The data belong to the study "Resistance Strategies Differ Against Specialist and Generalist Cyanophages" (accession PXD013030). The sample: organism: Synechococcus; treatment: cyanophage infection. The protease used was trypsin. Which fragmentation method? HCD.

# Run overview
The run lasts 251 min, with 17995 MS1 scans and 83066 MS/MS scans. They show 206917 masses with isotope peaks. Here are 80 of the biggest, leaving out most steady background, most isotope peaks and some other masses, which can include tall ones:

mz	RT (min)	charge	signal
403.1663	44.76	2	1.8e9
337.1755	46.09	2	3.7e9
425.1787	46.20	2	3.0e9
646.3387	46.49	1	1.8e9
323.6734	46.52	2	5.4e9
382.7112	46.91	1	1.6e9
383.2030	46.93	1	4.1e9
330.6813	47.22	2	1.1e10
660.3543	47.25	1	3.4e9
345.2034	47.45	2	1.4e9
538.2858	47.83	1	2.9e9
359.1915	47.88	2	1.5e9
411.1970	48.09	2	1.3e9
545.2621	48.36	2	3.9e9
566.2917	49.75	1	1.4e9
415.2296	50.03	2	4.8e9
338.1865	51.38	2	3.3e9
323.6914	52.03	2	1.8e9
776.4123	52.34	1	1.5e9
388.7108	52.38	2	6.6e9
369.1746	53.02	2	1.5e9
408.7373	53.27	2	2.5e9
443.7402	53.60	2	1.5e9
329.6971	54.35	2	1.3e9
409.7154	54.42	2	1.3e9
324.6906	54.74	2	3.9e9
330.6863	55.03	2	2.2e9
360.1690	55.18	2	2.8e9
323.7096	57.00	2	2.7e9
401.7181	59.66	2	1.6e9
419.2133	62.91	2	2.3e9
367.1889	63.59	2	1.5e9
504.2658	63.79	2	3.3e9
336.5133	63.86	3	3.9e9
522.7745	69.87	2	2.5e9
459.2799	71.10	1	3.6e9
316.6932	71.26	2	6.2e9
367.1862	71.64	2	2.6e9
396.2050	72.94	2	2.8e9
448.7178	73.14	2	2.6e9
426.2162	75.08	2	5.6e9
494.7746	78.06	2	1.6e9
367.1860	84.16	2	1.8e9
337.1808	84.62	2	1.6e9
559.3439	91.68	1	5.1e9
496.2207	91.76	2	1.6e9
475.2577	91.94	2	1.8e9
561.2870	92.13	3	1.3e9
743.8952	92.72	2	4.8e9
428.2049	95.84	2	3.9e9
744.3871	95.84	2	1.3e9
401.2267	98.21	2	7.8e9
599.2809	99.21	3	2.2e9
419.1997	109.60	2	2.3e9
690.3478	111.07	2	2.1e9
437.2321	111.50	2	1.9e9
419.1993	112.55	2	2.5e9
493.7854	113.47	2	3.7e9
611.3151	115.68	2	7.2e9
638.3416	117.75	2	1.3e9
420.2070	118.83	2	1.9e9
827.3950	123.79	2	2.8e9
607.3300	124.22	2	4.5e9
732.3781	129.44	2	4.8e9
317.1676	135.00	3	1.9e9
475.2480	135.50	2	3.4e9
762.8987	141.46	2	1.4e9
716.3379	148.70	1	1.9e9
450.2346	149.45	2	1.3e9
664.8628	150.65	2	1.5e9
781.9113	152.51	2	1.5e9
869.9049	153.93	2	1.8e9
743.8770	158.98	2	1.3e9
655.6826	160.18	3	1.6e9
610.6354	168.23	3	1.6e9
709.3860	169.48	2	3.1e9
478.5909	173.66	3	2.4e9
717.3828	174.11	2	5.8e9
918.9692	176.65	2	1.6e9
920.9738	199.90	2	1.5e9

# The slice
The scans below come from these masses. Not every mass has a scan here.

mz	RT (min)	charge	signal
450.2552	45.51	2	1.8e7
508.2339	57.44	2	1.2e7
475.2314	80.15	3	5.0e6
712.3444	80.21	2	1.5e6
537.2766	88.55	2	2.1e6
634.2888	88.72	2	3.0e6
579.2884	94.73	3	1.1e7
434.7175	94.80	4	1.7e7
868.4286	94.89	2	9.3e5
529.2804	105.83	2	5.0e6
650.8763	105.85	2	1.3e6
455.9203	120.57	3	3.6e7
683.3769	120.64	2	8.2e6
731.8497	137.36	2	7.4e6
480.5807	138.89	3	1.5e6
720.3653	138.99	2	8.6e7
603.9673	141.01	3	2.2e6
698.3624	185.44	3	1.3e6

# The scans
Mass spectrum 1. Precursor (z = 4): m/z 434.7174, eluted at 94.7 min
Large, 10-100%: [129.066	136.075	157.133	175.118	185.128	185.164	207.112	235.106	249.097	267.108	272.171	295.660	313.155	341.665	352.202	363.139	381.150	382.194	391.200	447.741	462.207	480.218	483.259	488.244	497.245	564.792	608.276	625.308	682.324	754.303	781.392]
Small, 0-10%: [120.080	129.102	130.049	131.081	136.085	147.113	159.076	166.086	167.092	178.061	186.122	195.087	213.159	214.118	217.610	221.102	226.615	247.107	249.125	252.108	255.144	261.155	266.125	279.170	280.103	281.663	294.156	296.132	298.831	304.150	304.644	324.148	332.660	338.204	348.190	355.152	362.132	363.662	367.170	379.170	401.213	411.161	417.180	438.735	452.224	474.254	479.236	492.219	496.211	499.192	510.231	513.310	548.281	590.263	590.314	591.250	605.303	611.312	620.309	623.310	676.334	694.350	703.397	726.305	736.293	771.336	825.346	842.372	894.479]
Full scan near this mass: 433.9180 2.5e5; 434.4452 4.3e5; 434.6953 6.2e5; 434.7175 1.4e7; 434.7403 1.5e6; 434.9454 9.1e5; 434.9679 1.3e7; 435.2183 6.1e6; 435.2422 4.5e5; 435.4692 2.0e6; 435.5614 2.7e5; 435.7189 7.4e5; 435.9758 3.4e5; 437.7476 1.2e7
Candidates, best first:
1) EHNVQYAIVGHSEPR, secure, 99%
Explained peaks: 136.075: immonium Y, 157.133: internal AI-CO, 167.092: internal GH-CO, 175.118: y1, 185.128: internal AI, 185.164: internal IV-CO, 186.122: internal NV-CO, 195.087: internal GH, 207.112: internal YA-CO, 213.159: internal IV, 214.118: internal NV, 235.106: internal YA, 249.097: b2-H2O, 252.108: internal HN, 255.144: y2-NH3, 267.108: b2, 272.171: y2, 294.156: internal VGH, 296.132: b5-NH3^2, 298.831: y8^3, 304.150: y5-H2O^2, 304.644: b5^2, 313.155: y5^2, 332.660: y6-H2O^2, 341.665: y6^2, 348.190: internal YAI, 363.139: b3-H2O, 381.150: b3, 382.194: y7-H2O^2, 391.200: y7^2, 401.213: y3, 411.161: internal GHSE, 438.735: y8-H2O^2, 447.741: y8^2, 452.224: a4, 462.207: b4-H2O, 474.254: y9-H2O^2, 479.236: internal HNVQ, 480.218: b4, 483.259: y9^2, 488.244: y4, 564.792: y10^2, 590.263: b5-H2O, 591.250: b5-NH3, 608.276: b5, 620.309: y11-NH3^2, 625.308: y5, 682.324: y6, 771.336: b6, 781.392: y7, 825.346: b7-NH3, 842.372: b7, 894.479: y8

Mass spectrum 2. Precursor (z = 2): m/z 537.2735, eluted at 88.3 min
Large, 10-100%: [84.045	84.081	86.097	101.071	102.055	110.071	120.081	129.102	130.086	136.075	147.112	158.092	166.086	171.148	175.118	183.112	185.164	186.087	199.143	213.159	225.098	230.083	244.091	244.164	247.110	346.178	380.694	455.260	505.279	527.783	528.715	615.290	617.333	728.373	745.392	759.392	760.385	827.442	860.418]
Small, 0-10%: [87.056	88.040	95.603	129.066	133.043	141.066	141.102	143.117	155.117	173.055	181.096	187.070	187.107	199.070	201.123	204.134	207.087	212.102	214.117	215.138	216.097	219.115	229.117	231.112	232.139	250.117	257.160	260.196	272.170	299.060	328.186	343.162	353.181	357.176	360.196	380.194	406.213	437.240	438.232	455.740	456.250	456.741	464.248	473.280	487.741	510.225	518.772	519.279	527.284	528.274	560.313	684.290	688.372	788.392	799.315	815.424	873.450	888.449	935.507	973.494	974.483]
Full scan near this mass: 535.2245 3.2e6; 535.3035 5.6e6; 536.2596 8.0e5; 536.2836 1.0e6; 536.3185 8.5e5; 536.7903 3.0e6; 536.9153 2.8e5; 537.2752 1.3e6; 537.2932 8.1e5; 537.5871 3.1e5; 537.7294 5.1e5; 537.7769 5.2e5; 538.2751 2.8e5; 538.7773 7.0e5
Candidates, best first:
1) VM[+15.9949]VIC[+57.0215]PNPK, probable, 90%
Explained peaks: 84.081: immonium K-NH3, 86.097: immonium L/I, 87.056: immonium N, 129.102: y1-H2O, 130.086: y1-NH3, 133.043: immonium C(cam), 147.112: y1, 183.112: b2-CH4SO, 219.115: a2, 244.164: y2, 247.110: b2, 346.178: b3, 360.196: internal M[+15.9949]VI, 438.232: y4-NH3, 455.260: y4, 455.740: y8-CH4SO^2, 487.741: y8^2, 505.279: prec-CH4SO^2, 528.274: prec-H2O^2, 615.290: y5, 728.373: y6, 827.442: y7, 974.483: y8

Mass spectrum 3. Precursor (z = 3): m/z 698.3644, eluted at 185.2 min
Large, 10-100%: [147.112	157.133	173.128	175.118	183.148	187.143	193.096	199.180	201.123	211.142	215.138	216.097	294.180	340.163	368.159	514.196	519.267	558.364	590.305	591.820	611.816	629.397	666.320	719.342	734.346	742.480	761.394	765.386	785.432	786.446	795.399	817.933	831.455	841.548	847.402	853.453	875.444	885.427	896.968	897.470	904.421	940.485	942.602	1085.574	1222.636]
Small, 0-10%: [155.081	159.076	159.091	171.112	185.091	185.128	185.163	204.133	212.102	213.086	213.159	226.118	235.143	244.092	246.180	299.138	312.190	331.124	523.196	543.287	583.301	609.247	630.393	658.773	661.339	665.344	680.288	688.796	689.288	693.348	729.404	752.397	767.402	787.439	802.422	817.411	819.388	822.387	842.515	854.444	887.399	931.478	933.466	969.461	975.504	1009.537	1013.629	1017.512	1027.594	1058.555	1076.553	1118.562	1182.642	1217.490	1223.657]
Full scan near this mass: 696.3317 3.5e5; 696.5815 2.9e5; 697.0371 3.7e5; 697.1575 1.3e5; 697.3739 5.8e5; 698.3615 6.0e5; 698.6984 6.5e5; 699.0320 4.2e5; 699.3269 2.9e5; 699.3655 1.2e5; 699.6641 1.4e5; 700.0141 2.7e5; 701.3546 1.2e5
Candidates, best first:
1) THLQDAVPLTLGQEASAWR, secure, 98%
Explained peaks: 159.091: immonium W, 175.118: y1, 519.267: y4, 590.305: y5, 666.320: b6, 719.342: y6, 752.397: b14^2, 765.386: b7, 847.402: y7, 887.399: y8-NH3, 904.421: y8, 1017.512: y9, 1058.555: b10-H2O, 1076.553: b10, 1118.562: y10

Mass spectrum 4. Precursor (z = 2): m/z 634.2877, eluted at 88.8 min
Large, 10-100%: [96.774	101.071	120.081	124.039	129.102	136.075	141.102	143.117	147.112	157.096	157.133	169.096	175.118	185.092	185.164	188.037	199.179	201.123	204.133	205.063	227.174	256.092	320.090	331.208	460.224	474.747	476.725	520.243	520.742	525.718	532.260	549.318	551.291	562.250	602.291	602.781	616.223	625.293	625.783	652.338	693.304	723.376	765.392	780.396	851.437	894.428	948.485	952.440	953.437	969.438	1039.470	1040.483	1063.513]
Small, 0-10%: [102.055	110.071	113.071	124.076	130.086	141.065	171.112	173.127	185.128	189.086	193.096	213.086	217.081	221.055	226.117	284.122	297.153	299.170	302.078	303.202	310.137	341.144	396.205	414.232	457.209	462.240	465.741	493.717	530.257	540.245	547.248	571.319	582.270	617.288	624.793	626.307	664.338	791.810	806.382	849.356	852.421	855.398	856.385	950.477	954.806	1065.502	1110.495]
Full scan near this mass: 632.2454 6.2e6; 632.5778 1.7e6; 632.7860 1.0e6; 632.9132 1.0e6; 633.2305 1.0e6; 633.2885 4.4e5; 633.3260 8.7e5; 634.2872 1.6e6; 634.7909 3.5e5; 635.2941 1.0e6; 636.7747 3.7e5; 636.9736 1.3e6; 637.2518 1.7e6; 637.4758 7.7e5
Candidates, best first:
1) GM[+15.9949]DPAGATGYGVR, secure, 99%
Explained peaks: 136.075: immonium Y, 141.065: b2-CH4SO, 175.118: y1, 205.063: b2, 226.117: internal PAG, 256.092: b3-CH4SO, 284.122: internal DPA, 297.153: internal PAGA, 302.078: b3-H2O, 320.090: b3, 331.208: y3, 341.144: internal DPAG, 465.741: y10-H2O^2, 474.747: y10^2, 532.260: y11^2, 551.291: y5, 602.291: prec-CH4SO^2, 652.338: y6, 723.376: y7, 780.396: y8, 851.437: y9, 948.485: y10, 1063.513: y11

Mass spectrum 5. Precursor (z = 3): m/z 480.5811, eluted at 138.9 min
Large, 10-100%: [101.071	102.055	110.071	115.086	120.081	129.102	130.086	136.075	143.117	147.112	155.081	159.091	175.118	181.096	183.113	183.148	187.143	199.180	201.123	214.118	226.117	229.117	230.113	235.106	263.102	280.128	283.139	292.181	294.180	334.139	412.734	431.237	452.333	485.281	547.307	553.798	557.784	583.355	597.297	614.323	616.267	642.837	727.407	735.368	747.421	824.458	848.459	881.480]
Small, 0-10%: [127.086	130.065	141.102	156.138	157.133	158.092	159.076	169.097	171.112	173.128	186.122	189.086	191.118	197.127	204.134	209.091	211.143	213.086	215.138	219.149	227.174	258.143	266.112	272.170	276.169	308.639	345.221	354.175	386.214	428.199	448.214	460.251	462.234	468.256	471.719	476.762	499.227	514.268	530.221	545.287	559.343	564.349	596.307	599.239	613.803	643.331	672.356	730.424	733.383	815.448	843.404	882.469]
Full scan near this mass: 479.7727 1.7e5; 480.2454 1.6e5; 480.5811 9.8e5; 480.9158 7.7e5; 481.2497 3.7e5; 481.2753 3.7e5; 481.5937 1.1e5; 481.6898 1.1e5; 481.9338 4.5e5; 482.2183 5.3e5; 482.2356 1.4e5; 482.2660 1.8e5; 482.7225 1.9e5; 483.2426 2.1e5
Candidates, best first:
1) FDAPQGPIEVRPN, secure, 99%
Explained peaks: 101.071: immonium Q, 102.055: immonium E, 120.081: immonium F, 213.086: y2-NH3, 230.113: y2, 235.106: a2, 263.102: b2, 283.139: internal PQG, 334.139: b3, 354.175: internal APQG, 386.214: y3, 412.734: y7^2, 468.256: y4-NH3, 485.281: y4, 545.287: y10-NH3^2, 553.798: y10^2, 596.307: y5-H2O, 597.297: y5-NH3, 599.239: b6-NH3, 614.323: y5, 616.267: b6, 727.407: y6, 824.458: y7, 881.480: y8

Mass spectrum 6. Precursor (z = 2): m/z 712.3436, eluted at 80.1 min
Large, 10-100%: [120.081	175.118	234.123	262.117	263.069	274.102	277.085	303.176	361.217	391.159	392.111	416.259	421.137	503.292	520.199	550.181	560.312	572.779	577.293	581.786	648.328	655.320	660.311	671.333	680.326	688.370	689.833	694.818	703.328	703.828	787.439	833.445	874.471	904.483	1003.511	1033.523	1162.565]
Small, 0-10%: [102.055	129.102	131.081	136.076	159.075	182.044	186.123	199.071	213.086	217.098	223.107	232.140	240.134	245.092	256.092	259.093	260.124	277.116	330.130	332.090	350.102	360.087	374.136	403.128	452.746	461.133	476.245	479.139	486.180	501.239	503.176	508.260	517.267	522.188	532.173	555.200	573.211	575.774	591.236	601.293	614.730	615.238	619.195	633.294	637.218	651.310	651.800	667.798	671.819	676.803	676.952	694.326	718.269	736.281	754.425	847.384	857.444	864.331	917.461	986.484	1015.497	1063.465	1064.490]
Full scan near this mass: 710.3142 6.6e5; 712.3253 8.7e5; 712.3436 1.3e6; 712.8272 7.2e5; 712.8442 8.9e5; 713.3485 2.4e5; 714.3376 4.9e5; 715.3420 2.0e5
Candidates, best first:
1) NFEEAK[+57.0215]ATDSVR, probable, 90%
Explained peaks: 102.055: immonium E, 120.081: immonium F, 175.118: y1, 234.123: a2, 245.092: b2-NH3, 259.093: internal EE, 262.117: b2, 277.116: internal FE, 330.130: internal EEA, 361.217: y3, 374.136: b3-NH3, 391.159: b3, 452.746: y8^2, 476.245: y4, 503.176: b4-NH3, 508.260: y9-H2O^2, 517.267: y9^2, 520.199: b4, 572.779: y10-H2O^2, 577.293: y5, 581.786: y10^2, 591.236: b5, 648.328: y6, 655.320: y11^2, 703.828: prec-NH3^2, 833.445: y7, 847.384: b7, 904.483: y8, 1033.523: y9, 1063.465: b9, 1162.565: y10

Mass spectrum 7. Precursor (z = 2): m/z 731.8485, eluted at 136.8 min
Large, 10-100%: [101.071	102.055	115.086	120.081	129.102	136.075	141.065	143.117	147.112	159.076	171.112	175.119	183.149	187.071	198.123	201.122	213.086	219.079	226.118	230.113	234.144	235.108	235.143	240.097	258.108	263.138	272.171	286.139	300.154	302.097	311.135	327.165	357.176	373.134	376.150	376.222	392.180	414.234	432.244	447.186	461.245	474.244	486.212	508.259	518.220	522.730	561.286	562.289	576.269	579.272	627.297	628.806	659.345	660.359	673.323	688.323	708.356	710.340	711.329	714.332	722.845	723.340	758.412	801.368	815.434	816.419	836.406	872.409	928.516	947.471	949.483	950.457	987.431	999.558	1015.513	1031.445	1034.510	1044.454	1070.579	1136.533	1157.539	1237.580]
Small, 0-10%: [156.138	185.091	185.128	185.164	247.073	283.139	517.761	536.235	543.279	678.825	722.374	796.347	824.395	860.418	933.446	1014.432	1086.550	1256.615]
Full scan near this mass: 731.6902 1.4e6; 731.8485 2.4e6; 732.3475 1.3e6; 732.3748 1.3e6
Candidates, best first:
1) PQTWNQFEPTSK, secure, 99%
Explained peaks: 101.071: immonium Q, 102.055: immonium E, 120.081: immonium F, 129.102: y1-H2O, 147.112: y1, 198.123: a2, 226.118: b2, 234.144: y2, 286.139: internal PTS, 327.165: b3, 414.234: y4-H2O, 432.244: y4, 543.279: y5-H2O, 561.286: y5, 708.356: y6, 722.845: prec-H2O^2, 723.340: prec-NH3^2, 836.406: y7, 950.457: y8, 1014.432: b8-NH3, 1031.445: b8, 1136.533: y9, 1237.580: y10

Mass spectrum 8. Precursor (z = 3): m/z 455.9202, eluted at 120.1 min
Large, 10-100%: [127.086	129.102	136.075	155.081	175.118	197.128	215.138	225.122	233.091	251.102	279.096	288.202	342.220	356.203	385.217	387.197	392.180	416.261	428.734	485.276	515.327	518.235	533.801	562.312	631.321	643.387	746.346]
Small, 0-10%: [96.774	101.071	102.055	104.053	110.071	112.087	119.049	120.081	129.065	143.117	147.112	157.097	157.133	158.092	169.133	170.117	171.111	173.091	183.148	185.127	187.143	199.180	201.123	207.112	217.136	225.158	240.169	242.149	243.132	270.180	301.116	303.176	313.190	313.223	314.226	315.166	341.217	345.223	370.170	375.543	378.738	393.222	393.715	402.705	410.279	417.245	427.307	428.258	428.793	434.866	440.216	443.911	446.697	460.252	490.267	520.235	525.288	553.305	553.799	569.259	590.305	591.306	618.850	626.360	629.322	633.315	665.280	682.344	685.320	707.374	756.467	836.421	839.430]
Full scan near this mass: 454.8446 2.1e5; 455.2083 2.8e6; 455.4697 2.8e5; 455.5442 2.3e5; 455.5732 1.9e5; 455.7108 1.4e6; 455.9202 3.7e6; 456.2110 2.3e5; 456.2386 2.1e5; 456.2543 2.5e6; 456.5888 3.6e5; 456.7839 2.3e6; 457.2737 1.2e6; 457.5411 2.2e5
Candidates, best first:
1) EIGPIARPDEIR, secure, 99%
Explained peaks: 102.055: a1, 112.087: immonium R-NH3, 158.092: y1-NH3, 175.118: y1, 215.138: a2, 225.122: b2-H2O, 243.132: b2, 288.202: y2, 315.166: y5^2, 356.203: y9^3, 417.245: y3, 428.734: y7^2, 485.276: y8^2, 525.288: y9-NH3^2, 533.801: y9^2, 553.305: y10-H2O^2, 553.799: y10-NH3^2, 562.312: y10^2, 618.850: y11^2, 629.322: y5, 839.430: y7-NH3
Another precursor seems to contribute: GVLQVAAVR, charge 2, m/z 456.78; its peaks: 157.097: b2, 270.180: b3, 345.223: y3, 416.261: y4, 515.327: y5, 643.387: y6, 756.467: y7

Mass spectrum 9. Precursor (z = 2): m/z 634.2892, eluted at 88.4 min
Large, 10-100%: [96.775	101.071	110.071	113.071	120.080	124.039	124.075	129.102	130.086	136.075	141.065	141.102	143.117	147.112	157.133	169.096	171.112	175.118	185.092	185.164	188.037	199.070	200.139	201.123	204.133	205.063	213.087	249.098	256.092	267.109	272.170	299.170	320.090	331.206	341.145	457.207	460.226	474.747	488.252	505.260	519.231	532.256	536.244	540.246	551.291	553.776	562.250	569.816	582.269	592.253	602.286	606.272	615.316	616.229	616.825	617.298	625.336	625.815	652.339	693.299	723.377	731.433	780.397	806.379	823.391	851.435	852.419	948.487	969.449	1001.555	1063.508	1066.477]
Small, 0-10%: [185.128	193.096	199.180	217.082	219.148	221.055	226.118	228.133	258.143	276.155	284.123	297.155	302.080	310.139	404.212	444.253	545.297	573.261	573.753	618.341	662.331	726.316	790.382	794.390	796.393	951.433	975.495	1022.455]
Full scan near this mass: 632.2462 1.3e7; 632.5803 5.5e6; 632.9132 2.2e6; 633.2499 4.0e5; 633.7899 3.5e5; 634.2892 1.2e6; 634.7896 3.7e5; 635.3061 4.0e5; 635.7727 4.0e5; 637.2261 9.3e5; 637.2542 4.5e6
Same precursor as scan 4 and at about the same time. Recurring here: scan 4's y6, y7, y8, y9, y10, y10^2, y11 and y11^2.
Candidates, best first:
1) GM[+15.9949]DPAGATGYGVR, secure, 99%
Explained peaks: 136.075: immonium Y, 141.065: b2-CH4SO, 175.118: y1, 205.063: b2, 226.118: internal PAG, 256.092: b3-CH4SO, 284.123: internal DPA, 297.155: internal PAGA, 302.080: b3-H2O, 320.090: b3, 331.206: y3, 341.145: internal DPAG, 474.747: y10^2, 532.256: y11^2, 551.291: y5, 602.286: prec-CH4SO^2, 652.339: y6, 723.377: y7, 780.397: y8, 851.435: y9, 948.487: y10, 1063.508: y11
Another precursor seems to contribute: EHGNVLLTGAEK, charge 2, m/z 634.33; its peaks: 147.112: y1, 267.109: b2, 276.155: y2, 404.212: y4, 505.260: y5, 618.341: y6, 1001.555: y10

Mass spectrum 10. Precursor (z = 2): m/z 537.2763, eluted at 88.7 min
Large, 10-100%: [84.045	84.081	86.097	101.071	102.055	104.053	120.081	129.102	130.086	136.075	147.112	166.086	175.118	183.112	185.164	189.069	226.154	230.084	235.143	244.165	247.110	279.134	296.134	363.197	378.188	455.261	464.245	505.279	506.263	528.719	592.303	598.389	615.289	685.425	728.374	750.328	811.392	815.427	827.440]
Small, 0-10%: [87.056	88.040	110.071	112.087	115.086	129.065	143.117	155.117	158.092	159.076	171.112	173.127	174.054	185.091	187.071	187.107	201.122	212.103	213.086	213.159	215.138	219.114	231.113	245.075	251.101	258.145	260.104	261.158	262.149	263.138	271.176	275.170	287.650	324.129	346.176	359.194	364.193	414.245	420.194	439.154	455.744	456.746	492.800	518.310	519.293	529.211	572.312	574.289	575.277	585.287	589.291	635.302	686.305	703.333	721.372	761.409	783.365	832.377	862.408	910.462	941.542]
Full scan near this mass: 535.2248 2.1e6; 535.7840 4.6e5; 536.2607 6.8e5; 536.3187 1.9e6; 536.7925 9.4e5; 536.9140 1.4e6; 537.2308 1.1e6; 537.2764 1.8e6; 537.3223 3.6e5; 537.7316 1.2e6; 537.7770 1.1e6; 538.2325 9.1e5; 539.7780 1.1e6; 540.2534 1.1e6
Same precursor as scan 2 and at about the same time. Shared peaks include that scan's b2, b3, y1, y2, y4, y5, y6 and y7.
Candidates, best first:
1) VM[+15.9949]VIC[+57.0215]PNPK, secure, 99%
Explained peaks: 84.081: immonium K-NH3, 86.097: immonium L/I, 87.056: immonium N, 104.053: immonium M, 129.102: y1-H2O, 130.086: y1-NH3, 147.112: y1, 183.112: b2-CH4SO, 219.114: a2, 226.154: y2-H2O, 244.165: y2, 247.110: b2, 346.176: b3, 455.261: y4, 505.279: prec-CH4SO^2, 615.289: y5, 728.374: y6, 827.440: y7

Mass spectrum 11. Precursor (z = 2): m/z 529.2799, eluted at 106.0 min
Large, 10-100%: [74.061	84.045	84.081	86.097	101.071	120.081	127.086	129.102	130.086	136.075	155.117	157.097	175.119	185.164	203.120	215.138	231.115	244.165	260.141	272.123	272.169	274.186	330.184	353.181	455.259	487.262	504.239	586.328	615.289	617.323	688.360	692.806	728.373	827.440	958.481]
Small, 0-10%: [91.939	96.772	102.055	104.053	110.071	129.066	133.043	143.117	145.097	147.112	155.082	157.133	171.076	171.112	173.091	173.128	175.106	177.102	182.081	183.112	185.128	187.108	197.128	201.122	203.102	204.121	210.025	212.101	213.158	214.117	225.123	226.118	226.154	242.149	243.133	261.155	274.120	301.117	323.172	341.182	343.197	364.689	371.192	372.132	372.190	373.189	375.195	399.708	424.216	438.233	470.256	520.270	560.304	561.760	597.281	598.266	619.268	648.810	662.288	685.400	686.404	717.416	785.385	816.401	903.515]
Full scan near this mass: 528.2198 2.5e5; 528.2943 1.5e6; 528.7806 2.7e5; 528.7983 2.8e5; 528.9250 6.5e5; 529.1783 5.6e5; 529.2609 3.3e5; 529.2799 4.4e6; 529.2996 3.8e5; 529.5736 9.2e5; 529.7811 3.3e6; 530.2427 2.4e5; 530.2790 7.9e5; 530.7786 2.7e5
Relative to scan 2, the neutral mass is about 15.99 Da lighter. The peaks in common include scan 2's y1, y2, y4, y5, y6 and y7. Shifted by that mass: that scan's b3 to 330.184, y8 to 958.481.
Candidates, best first:
1) VMVIC[+57.0215]PNPK, secure, 99%
Explained peaks: 84.081: immonium K-NH3, 86.097: immonium L/I, 104.053: immonium M, 129.102: y1-H2O, 130.086: y1-NH3, 133.043: immonium C(cam), 147.112: y1, 185.164: internal VI-CO, 203.120: a2, 204.121: a2 isotope, 212.101: internal PN, 213.158: internal VI, 226.154: y2-H2O, 231.115: b2, 244.165: y2, 274.120: internal IC[+57.0215], 330.184: b3, 341.182: y3-NH3, 364.689: y6^2, 372.132: internal C[+57.0215]PN, 373.189: internal VIC[+57.0215], 438.233: y4-NH3, 455.259: y4, 520.270: prec-H2O^2, 598.266: y5-NH3, 615.289: y5, 728.373: y6, 827.440: y7, 958.481: y8

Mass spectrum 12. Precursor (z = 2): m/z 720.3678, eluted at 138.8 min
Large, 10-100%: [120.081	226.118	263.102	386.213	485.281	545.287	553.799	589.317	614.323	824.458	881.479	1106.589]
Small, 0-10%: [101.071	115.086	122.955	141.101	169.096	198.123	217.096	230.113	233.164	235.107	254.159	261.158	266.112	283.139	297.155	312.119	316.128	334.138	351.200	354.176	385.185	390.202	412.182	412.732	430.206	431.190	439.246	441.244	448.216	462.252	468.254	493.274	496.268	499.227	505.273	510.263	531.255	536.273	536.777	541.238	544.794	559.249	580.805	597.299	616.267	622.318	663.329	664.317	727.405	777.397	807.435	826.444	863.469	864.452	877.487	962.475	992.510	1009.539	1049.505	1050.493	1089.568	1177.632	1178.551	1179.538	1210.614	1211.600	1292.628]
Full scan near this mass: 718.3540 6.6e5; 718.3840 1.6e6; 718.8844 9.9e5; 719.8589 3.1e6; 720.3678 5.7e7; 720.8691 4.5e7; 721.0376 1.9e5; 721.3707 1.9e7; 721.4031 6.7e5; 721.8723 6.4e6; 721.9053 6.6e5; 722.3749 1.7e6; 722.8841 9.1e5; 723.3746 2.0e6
Same neutral mass as scan 5, in a different charge state and at about the same time. Shared peaks include scan 5's y3, y4, y5, y6, y7, y7^2, y8 and y10^2.
Candidates, best first:
1) FDAPQGPIEVRPN, secure, 99%
Explained peaks: 101.071: immonium Q, 120.081: immonium F, 141.101: internal AP-CO, 169.096: internal AP, 198.123: internal PQ-CO, 226.118: internal PQ, 230.113: y2, 235.107: a2, 254.159: internal RP, 263.102: b2, 283.139: internal PQG, 297.155: internal APQ, 316.128: b3-H2O, 334.138: b3, 354.176: internal APQG, 386.213: y3, 412.182: internal DAPQ, 412.732: y7^2, 431.190: b4, 441.244: y8^2, 468.254: y4-NH3, 485.281: y4, 493.274: internal PQGPI, 496.268: y9-H2O^2, 505.273: y9^2, 531.255: a5, 541.238: b5-H2O, 544.794: y10-H2O^2, 545.287: y10-NH3^2, 553.799: y10^2, 559.249: b5, 580.805: y11-NH3^2, 589.317: y11^2, 597.299: y5-NH3, 614.323: y5, 616.267: b6, 622.318: internal PQGPIE, 727.405: y6, 807.435: y7-NH3, 824.458: y7, 863.469: y8-H2O, 864.452: y8-NH3, 881.479: y8, 992.510: y9-NH3, 1009.539: y9, 1089.568: y10-NH3, 1106.589: y10, 1177.632: y11, 1210.614: b11

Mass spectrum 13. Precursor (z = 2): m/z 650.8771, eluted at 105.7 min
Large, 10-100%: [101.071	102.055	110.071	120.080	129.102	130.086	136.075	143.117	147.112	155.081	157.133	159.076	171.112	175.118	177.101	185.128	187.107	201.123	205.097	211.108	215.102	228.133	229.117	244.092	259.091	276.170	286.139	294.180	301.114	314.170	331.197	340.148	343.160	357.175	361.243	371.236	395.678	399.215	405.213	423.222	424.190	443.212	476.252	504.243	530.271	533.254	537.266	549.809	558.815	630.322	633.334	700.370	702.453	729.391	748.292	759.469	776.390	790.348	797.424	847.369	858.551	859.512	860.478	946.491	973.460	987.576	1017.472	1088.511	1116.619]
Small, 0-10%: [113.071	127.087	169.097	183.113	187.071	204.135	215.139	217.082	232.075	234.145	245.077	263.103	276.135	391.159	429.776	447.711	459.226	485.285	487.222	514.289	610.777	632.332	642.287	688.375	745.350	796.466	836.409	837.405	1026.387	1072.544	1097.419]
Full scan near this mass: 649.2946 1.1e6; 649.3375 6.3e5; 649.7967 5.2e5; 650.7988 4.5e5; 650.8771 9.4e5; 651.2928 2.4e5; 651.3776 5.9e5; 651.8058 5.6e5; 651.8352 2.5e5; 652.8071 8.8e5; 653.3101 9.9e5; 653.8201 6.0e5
Candidates, best first:
1) AIEEVGGK[+57.0215]VTIK, favoured, 70%
2) something else, outside chance, 30%
Explained peaks: 102.055: immonium E, 129.102: y1-H2O, 130.086: y1-NH3, 147.112: y1, 157.133: a2, 185.128: b2, 286.139: internal EVG, 314.170: b3, 343.160: internal EVGG, 361.243: y3, 371.236: y7-H2O^2, 429.776: y8^2, 443.212: b4, 485.285: y9-H2O^2, 549.809: y10-H2O^2, 558.815: y10^2, 702.453: y6, 759.469: y7, 987.576: y9, 1116.619: y10

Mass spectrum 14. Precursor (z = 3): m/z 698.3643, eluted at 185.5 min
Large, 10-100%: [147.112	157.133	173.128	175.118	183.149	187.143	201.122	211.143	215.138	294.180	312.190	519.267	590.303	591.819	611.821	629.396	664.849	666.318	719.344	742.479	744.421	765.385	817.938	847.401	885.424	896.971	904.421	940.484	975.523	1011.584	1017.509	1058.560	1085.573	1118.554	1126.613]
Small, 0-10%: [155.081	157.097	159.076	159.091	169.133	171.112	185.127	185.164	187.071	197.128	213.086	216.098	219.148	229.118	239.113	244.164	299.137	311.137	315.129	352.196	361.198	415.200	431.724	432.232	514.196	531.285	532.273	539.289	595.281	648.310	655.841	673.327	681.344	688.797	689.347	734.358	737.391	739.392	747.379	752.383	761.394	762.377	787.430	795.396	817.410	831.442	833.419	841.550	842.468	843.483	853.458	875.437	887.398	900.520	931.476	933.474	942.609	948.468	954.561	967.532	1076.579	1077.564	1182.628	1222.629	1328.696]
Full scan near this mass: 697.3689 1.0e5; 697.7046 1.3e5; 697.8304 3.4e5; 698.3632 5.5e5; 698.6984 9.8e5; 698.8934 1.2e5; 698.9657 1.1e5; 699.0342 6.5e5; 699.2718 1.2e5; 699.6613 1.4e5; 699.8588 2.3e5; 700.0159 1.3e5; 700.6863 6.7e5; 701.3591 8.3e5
The same precursor as scan 3 and at about the same time. Recurring here: scan 3's y1, y4, y5, y6, y7, y8, y9 and y10.
Candidates, best first:
1) THLQDAVPLTLGQEASAWR, secure, 99%
Explained peaks: 159.076: internal AS, 159.091: immonium W, 169.133: internal VP-CO, 171.112: internal AV, 175.118: y1, 183.149: internal PL-CO, 187.071: internal DA, 187.143: internal LT-CO, 197.128: internal VP, 211.143: internal PL, 215.138: internal LT, 239.113: b2, 294.180: internal PLT-H2O, 312.190: internal PLT, 315.129: internal QDA, 352.196: b3, 361.198: y2, 415.200: y7-H2O^2, 431.724: b8^2, 432.232: y3, 519.267: y4, 590.303: y5, 595.281: b5, 648.310: b6-H2O, 655.841: y12-H2O^2, 664.849: y12^2, 666.318: b6, 719.344: y6, 737.391: a7, 747.379: b7-H2O, 765.385: b7, 847.401: y7, 887.398: y8-NH3, 904.421: y8, 975.523: b9, 1017.509: y9, 1058.560: b10-H2O, 1076.579: b10, 1118.554: y10, 1328.696: y12

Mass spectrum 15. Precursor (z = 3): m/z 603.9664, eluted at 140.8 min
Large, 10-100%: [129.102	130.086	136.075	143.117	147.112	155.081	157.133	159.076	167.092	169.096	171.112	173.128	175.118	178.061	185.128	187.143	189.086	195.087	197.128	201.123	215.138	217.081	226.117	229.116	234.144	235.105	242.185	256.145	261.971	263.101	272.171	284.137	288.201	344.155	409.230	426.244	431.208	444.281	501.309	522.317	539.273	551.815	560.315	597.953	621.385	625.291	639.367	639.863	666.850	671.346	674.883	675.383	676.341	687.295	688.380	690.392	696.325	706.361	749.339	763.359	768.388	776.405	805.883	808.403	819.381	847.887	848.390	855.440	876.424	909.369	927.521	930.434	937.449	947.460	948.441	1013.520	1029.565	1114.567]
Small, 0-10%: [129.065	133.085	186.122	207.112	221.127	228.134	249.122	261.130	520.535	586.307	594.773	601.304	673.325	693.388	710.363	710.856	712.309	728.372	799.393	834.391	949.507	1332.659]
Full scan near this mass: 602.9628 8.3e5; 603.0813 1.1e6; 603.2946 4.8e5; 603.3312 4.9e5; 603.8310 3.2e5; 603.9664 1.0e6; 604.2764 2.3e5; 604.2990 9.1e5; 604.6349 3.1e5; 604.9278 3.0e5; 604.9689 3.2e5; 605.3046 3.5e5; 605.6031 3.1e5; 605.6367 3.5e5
Candidates, best first:
1) GHPWFATGTSM[+15.9949]VLHPR, secure, 99%
Explained peaks: 167.092: a2, 175.118: y1, 195.087: b2, 272.171: y2, 409.230: y3, 431.208: internal PWF, 522.317: y4, 539.273: y14^3, 597.953: prec-H2O^3, 621.385: y5, 625.291: b5, 696.325: b6, 776.405: y14-CH4SO^2, 799.393: y14-H2O^2, 808.403: y14^2, 855.440: y7, 1013.520: y9, 1114.567: y10, 1332.659: y12

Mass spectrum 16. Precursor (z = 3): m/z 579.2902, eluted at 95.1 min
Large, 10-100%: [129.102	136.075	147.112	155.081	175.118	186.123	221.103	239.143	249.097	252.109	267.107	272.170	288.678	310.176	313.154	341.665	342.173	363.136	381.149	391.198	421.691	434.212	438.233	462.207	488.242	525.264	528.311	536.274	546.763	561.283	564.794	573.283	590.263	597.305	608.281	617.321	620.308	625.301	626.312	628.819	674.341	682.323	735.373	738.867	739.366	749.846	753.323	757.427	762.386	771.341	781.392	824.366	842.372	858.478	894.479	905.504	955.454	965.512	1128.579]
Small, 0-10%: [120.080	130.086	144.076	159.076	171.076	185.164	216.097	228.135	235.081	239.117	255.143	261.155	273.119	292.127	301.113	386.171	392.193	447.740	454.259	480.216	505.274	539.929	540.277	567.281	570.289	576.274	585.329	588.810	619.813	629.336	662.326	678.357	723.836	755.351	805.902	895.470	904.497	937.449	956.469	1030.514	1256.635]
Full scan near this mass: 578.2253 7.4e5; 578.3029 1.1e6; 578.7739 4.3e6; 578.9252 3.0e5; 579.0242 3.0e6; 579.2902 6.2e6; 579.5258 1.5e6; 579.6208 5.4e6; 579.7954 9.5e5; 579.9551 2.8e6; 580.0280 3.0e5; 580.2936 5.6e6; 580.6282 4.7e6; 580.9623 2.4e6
Same neutral mass as scan 1, at another charge and at about the same time. The peaks in common include scan 1's y5^2, y6, y6^2, y7, y7^2, y8, y8^2 and y10^2.
Candidates, best first:
1) EHNVQYAIVGHSEPR, secure, 99%
Explained peaks: 136.075: immonium Y, 175.118: y1, 228.135: internal VQ, 239.117: a2, 249.097: b2-H2O, 252.109: internal HN, 255.143: y2-NH3, 267.107: b2, 272.170: y2, 292.127: internal QY, 313.154: y5^2, 341.665: y6^2, 342.173: internal NVQ, 363.136: b3-H2O, 381.149: b3, 386.171: b6^2, 391.198: y7^2, 421.691: b7^2, 447.740: y8^2, 462.207: b4-H2O, 480.216: b4, 488.242: y4, 536.274: y14^3, 564.794: y10^2, 573.283: prec-H2O^3, 590.263: b5-H2O, 608.281: b5, 619.813: y11-H2O^2, 620.308: y11-NH3^2, 625.301: y5, 628.819: y11^2, 678.357: y12^2, 682.323: y6, 723.836: b13-H2O^2, 735.373: y13^2, 753.323: b6-H2O, 771.341: b6, 781.392: y7, 824.366: b7-H2O, 842.372: b7, 894.479: y8, 937.449: b8-H2O, 955.454: b8, 965.512: y9, 1128.579: y10, 1256.635: y11

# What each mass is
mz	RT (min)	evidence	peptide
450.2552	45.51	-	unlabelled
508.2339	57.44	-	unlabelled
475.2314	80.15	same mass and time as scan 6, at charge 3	NFEEAK[+57.0215]ATDSVR
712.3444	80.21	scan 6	NFEEAK[+57.0215]ATDSVR
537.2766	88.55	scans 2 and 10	VM[+15.9949]VIC[+57.0215]PNPK
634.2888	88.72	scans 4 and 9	GM[+15.9949]DPAGATGYGVR
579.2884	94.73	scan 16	EHNVQYAIVGHSEPR
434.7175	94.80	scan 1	EHNVQYAIVGHSEPR
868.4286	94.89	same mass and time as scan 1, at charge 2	EHNVQYAIVGHSEPR
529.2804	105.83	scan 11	VMVIC[+57.0215]PNPK
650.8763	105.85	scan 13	AIEEVGGK[+57.0215]VTIK (uncertain)
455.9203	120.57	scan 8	EIGPIARPDEIR
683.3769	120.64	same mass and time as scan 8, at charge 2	EIGPIARPDEIR
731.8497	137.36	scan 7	PQTWNQFEPTSK
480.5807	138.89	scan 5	FDAPQGPIEVRPN
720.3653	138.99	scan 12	FDAPQGPIEVRPN
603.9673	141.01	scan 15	GHPWFATGTSM[+15.9949]VLHPR
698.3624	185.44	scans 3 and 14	THLQDAVPLTLGQEASAWR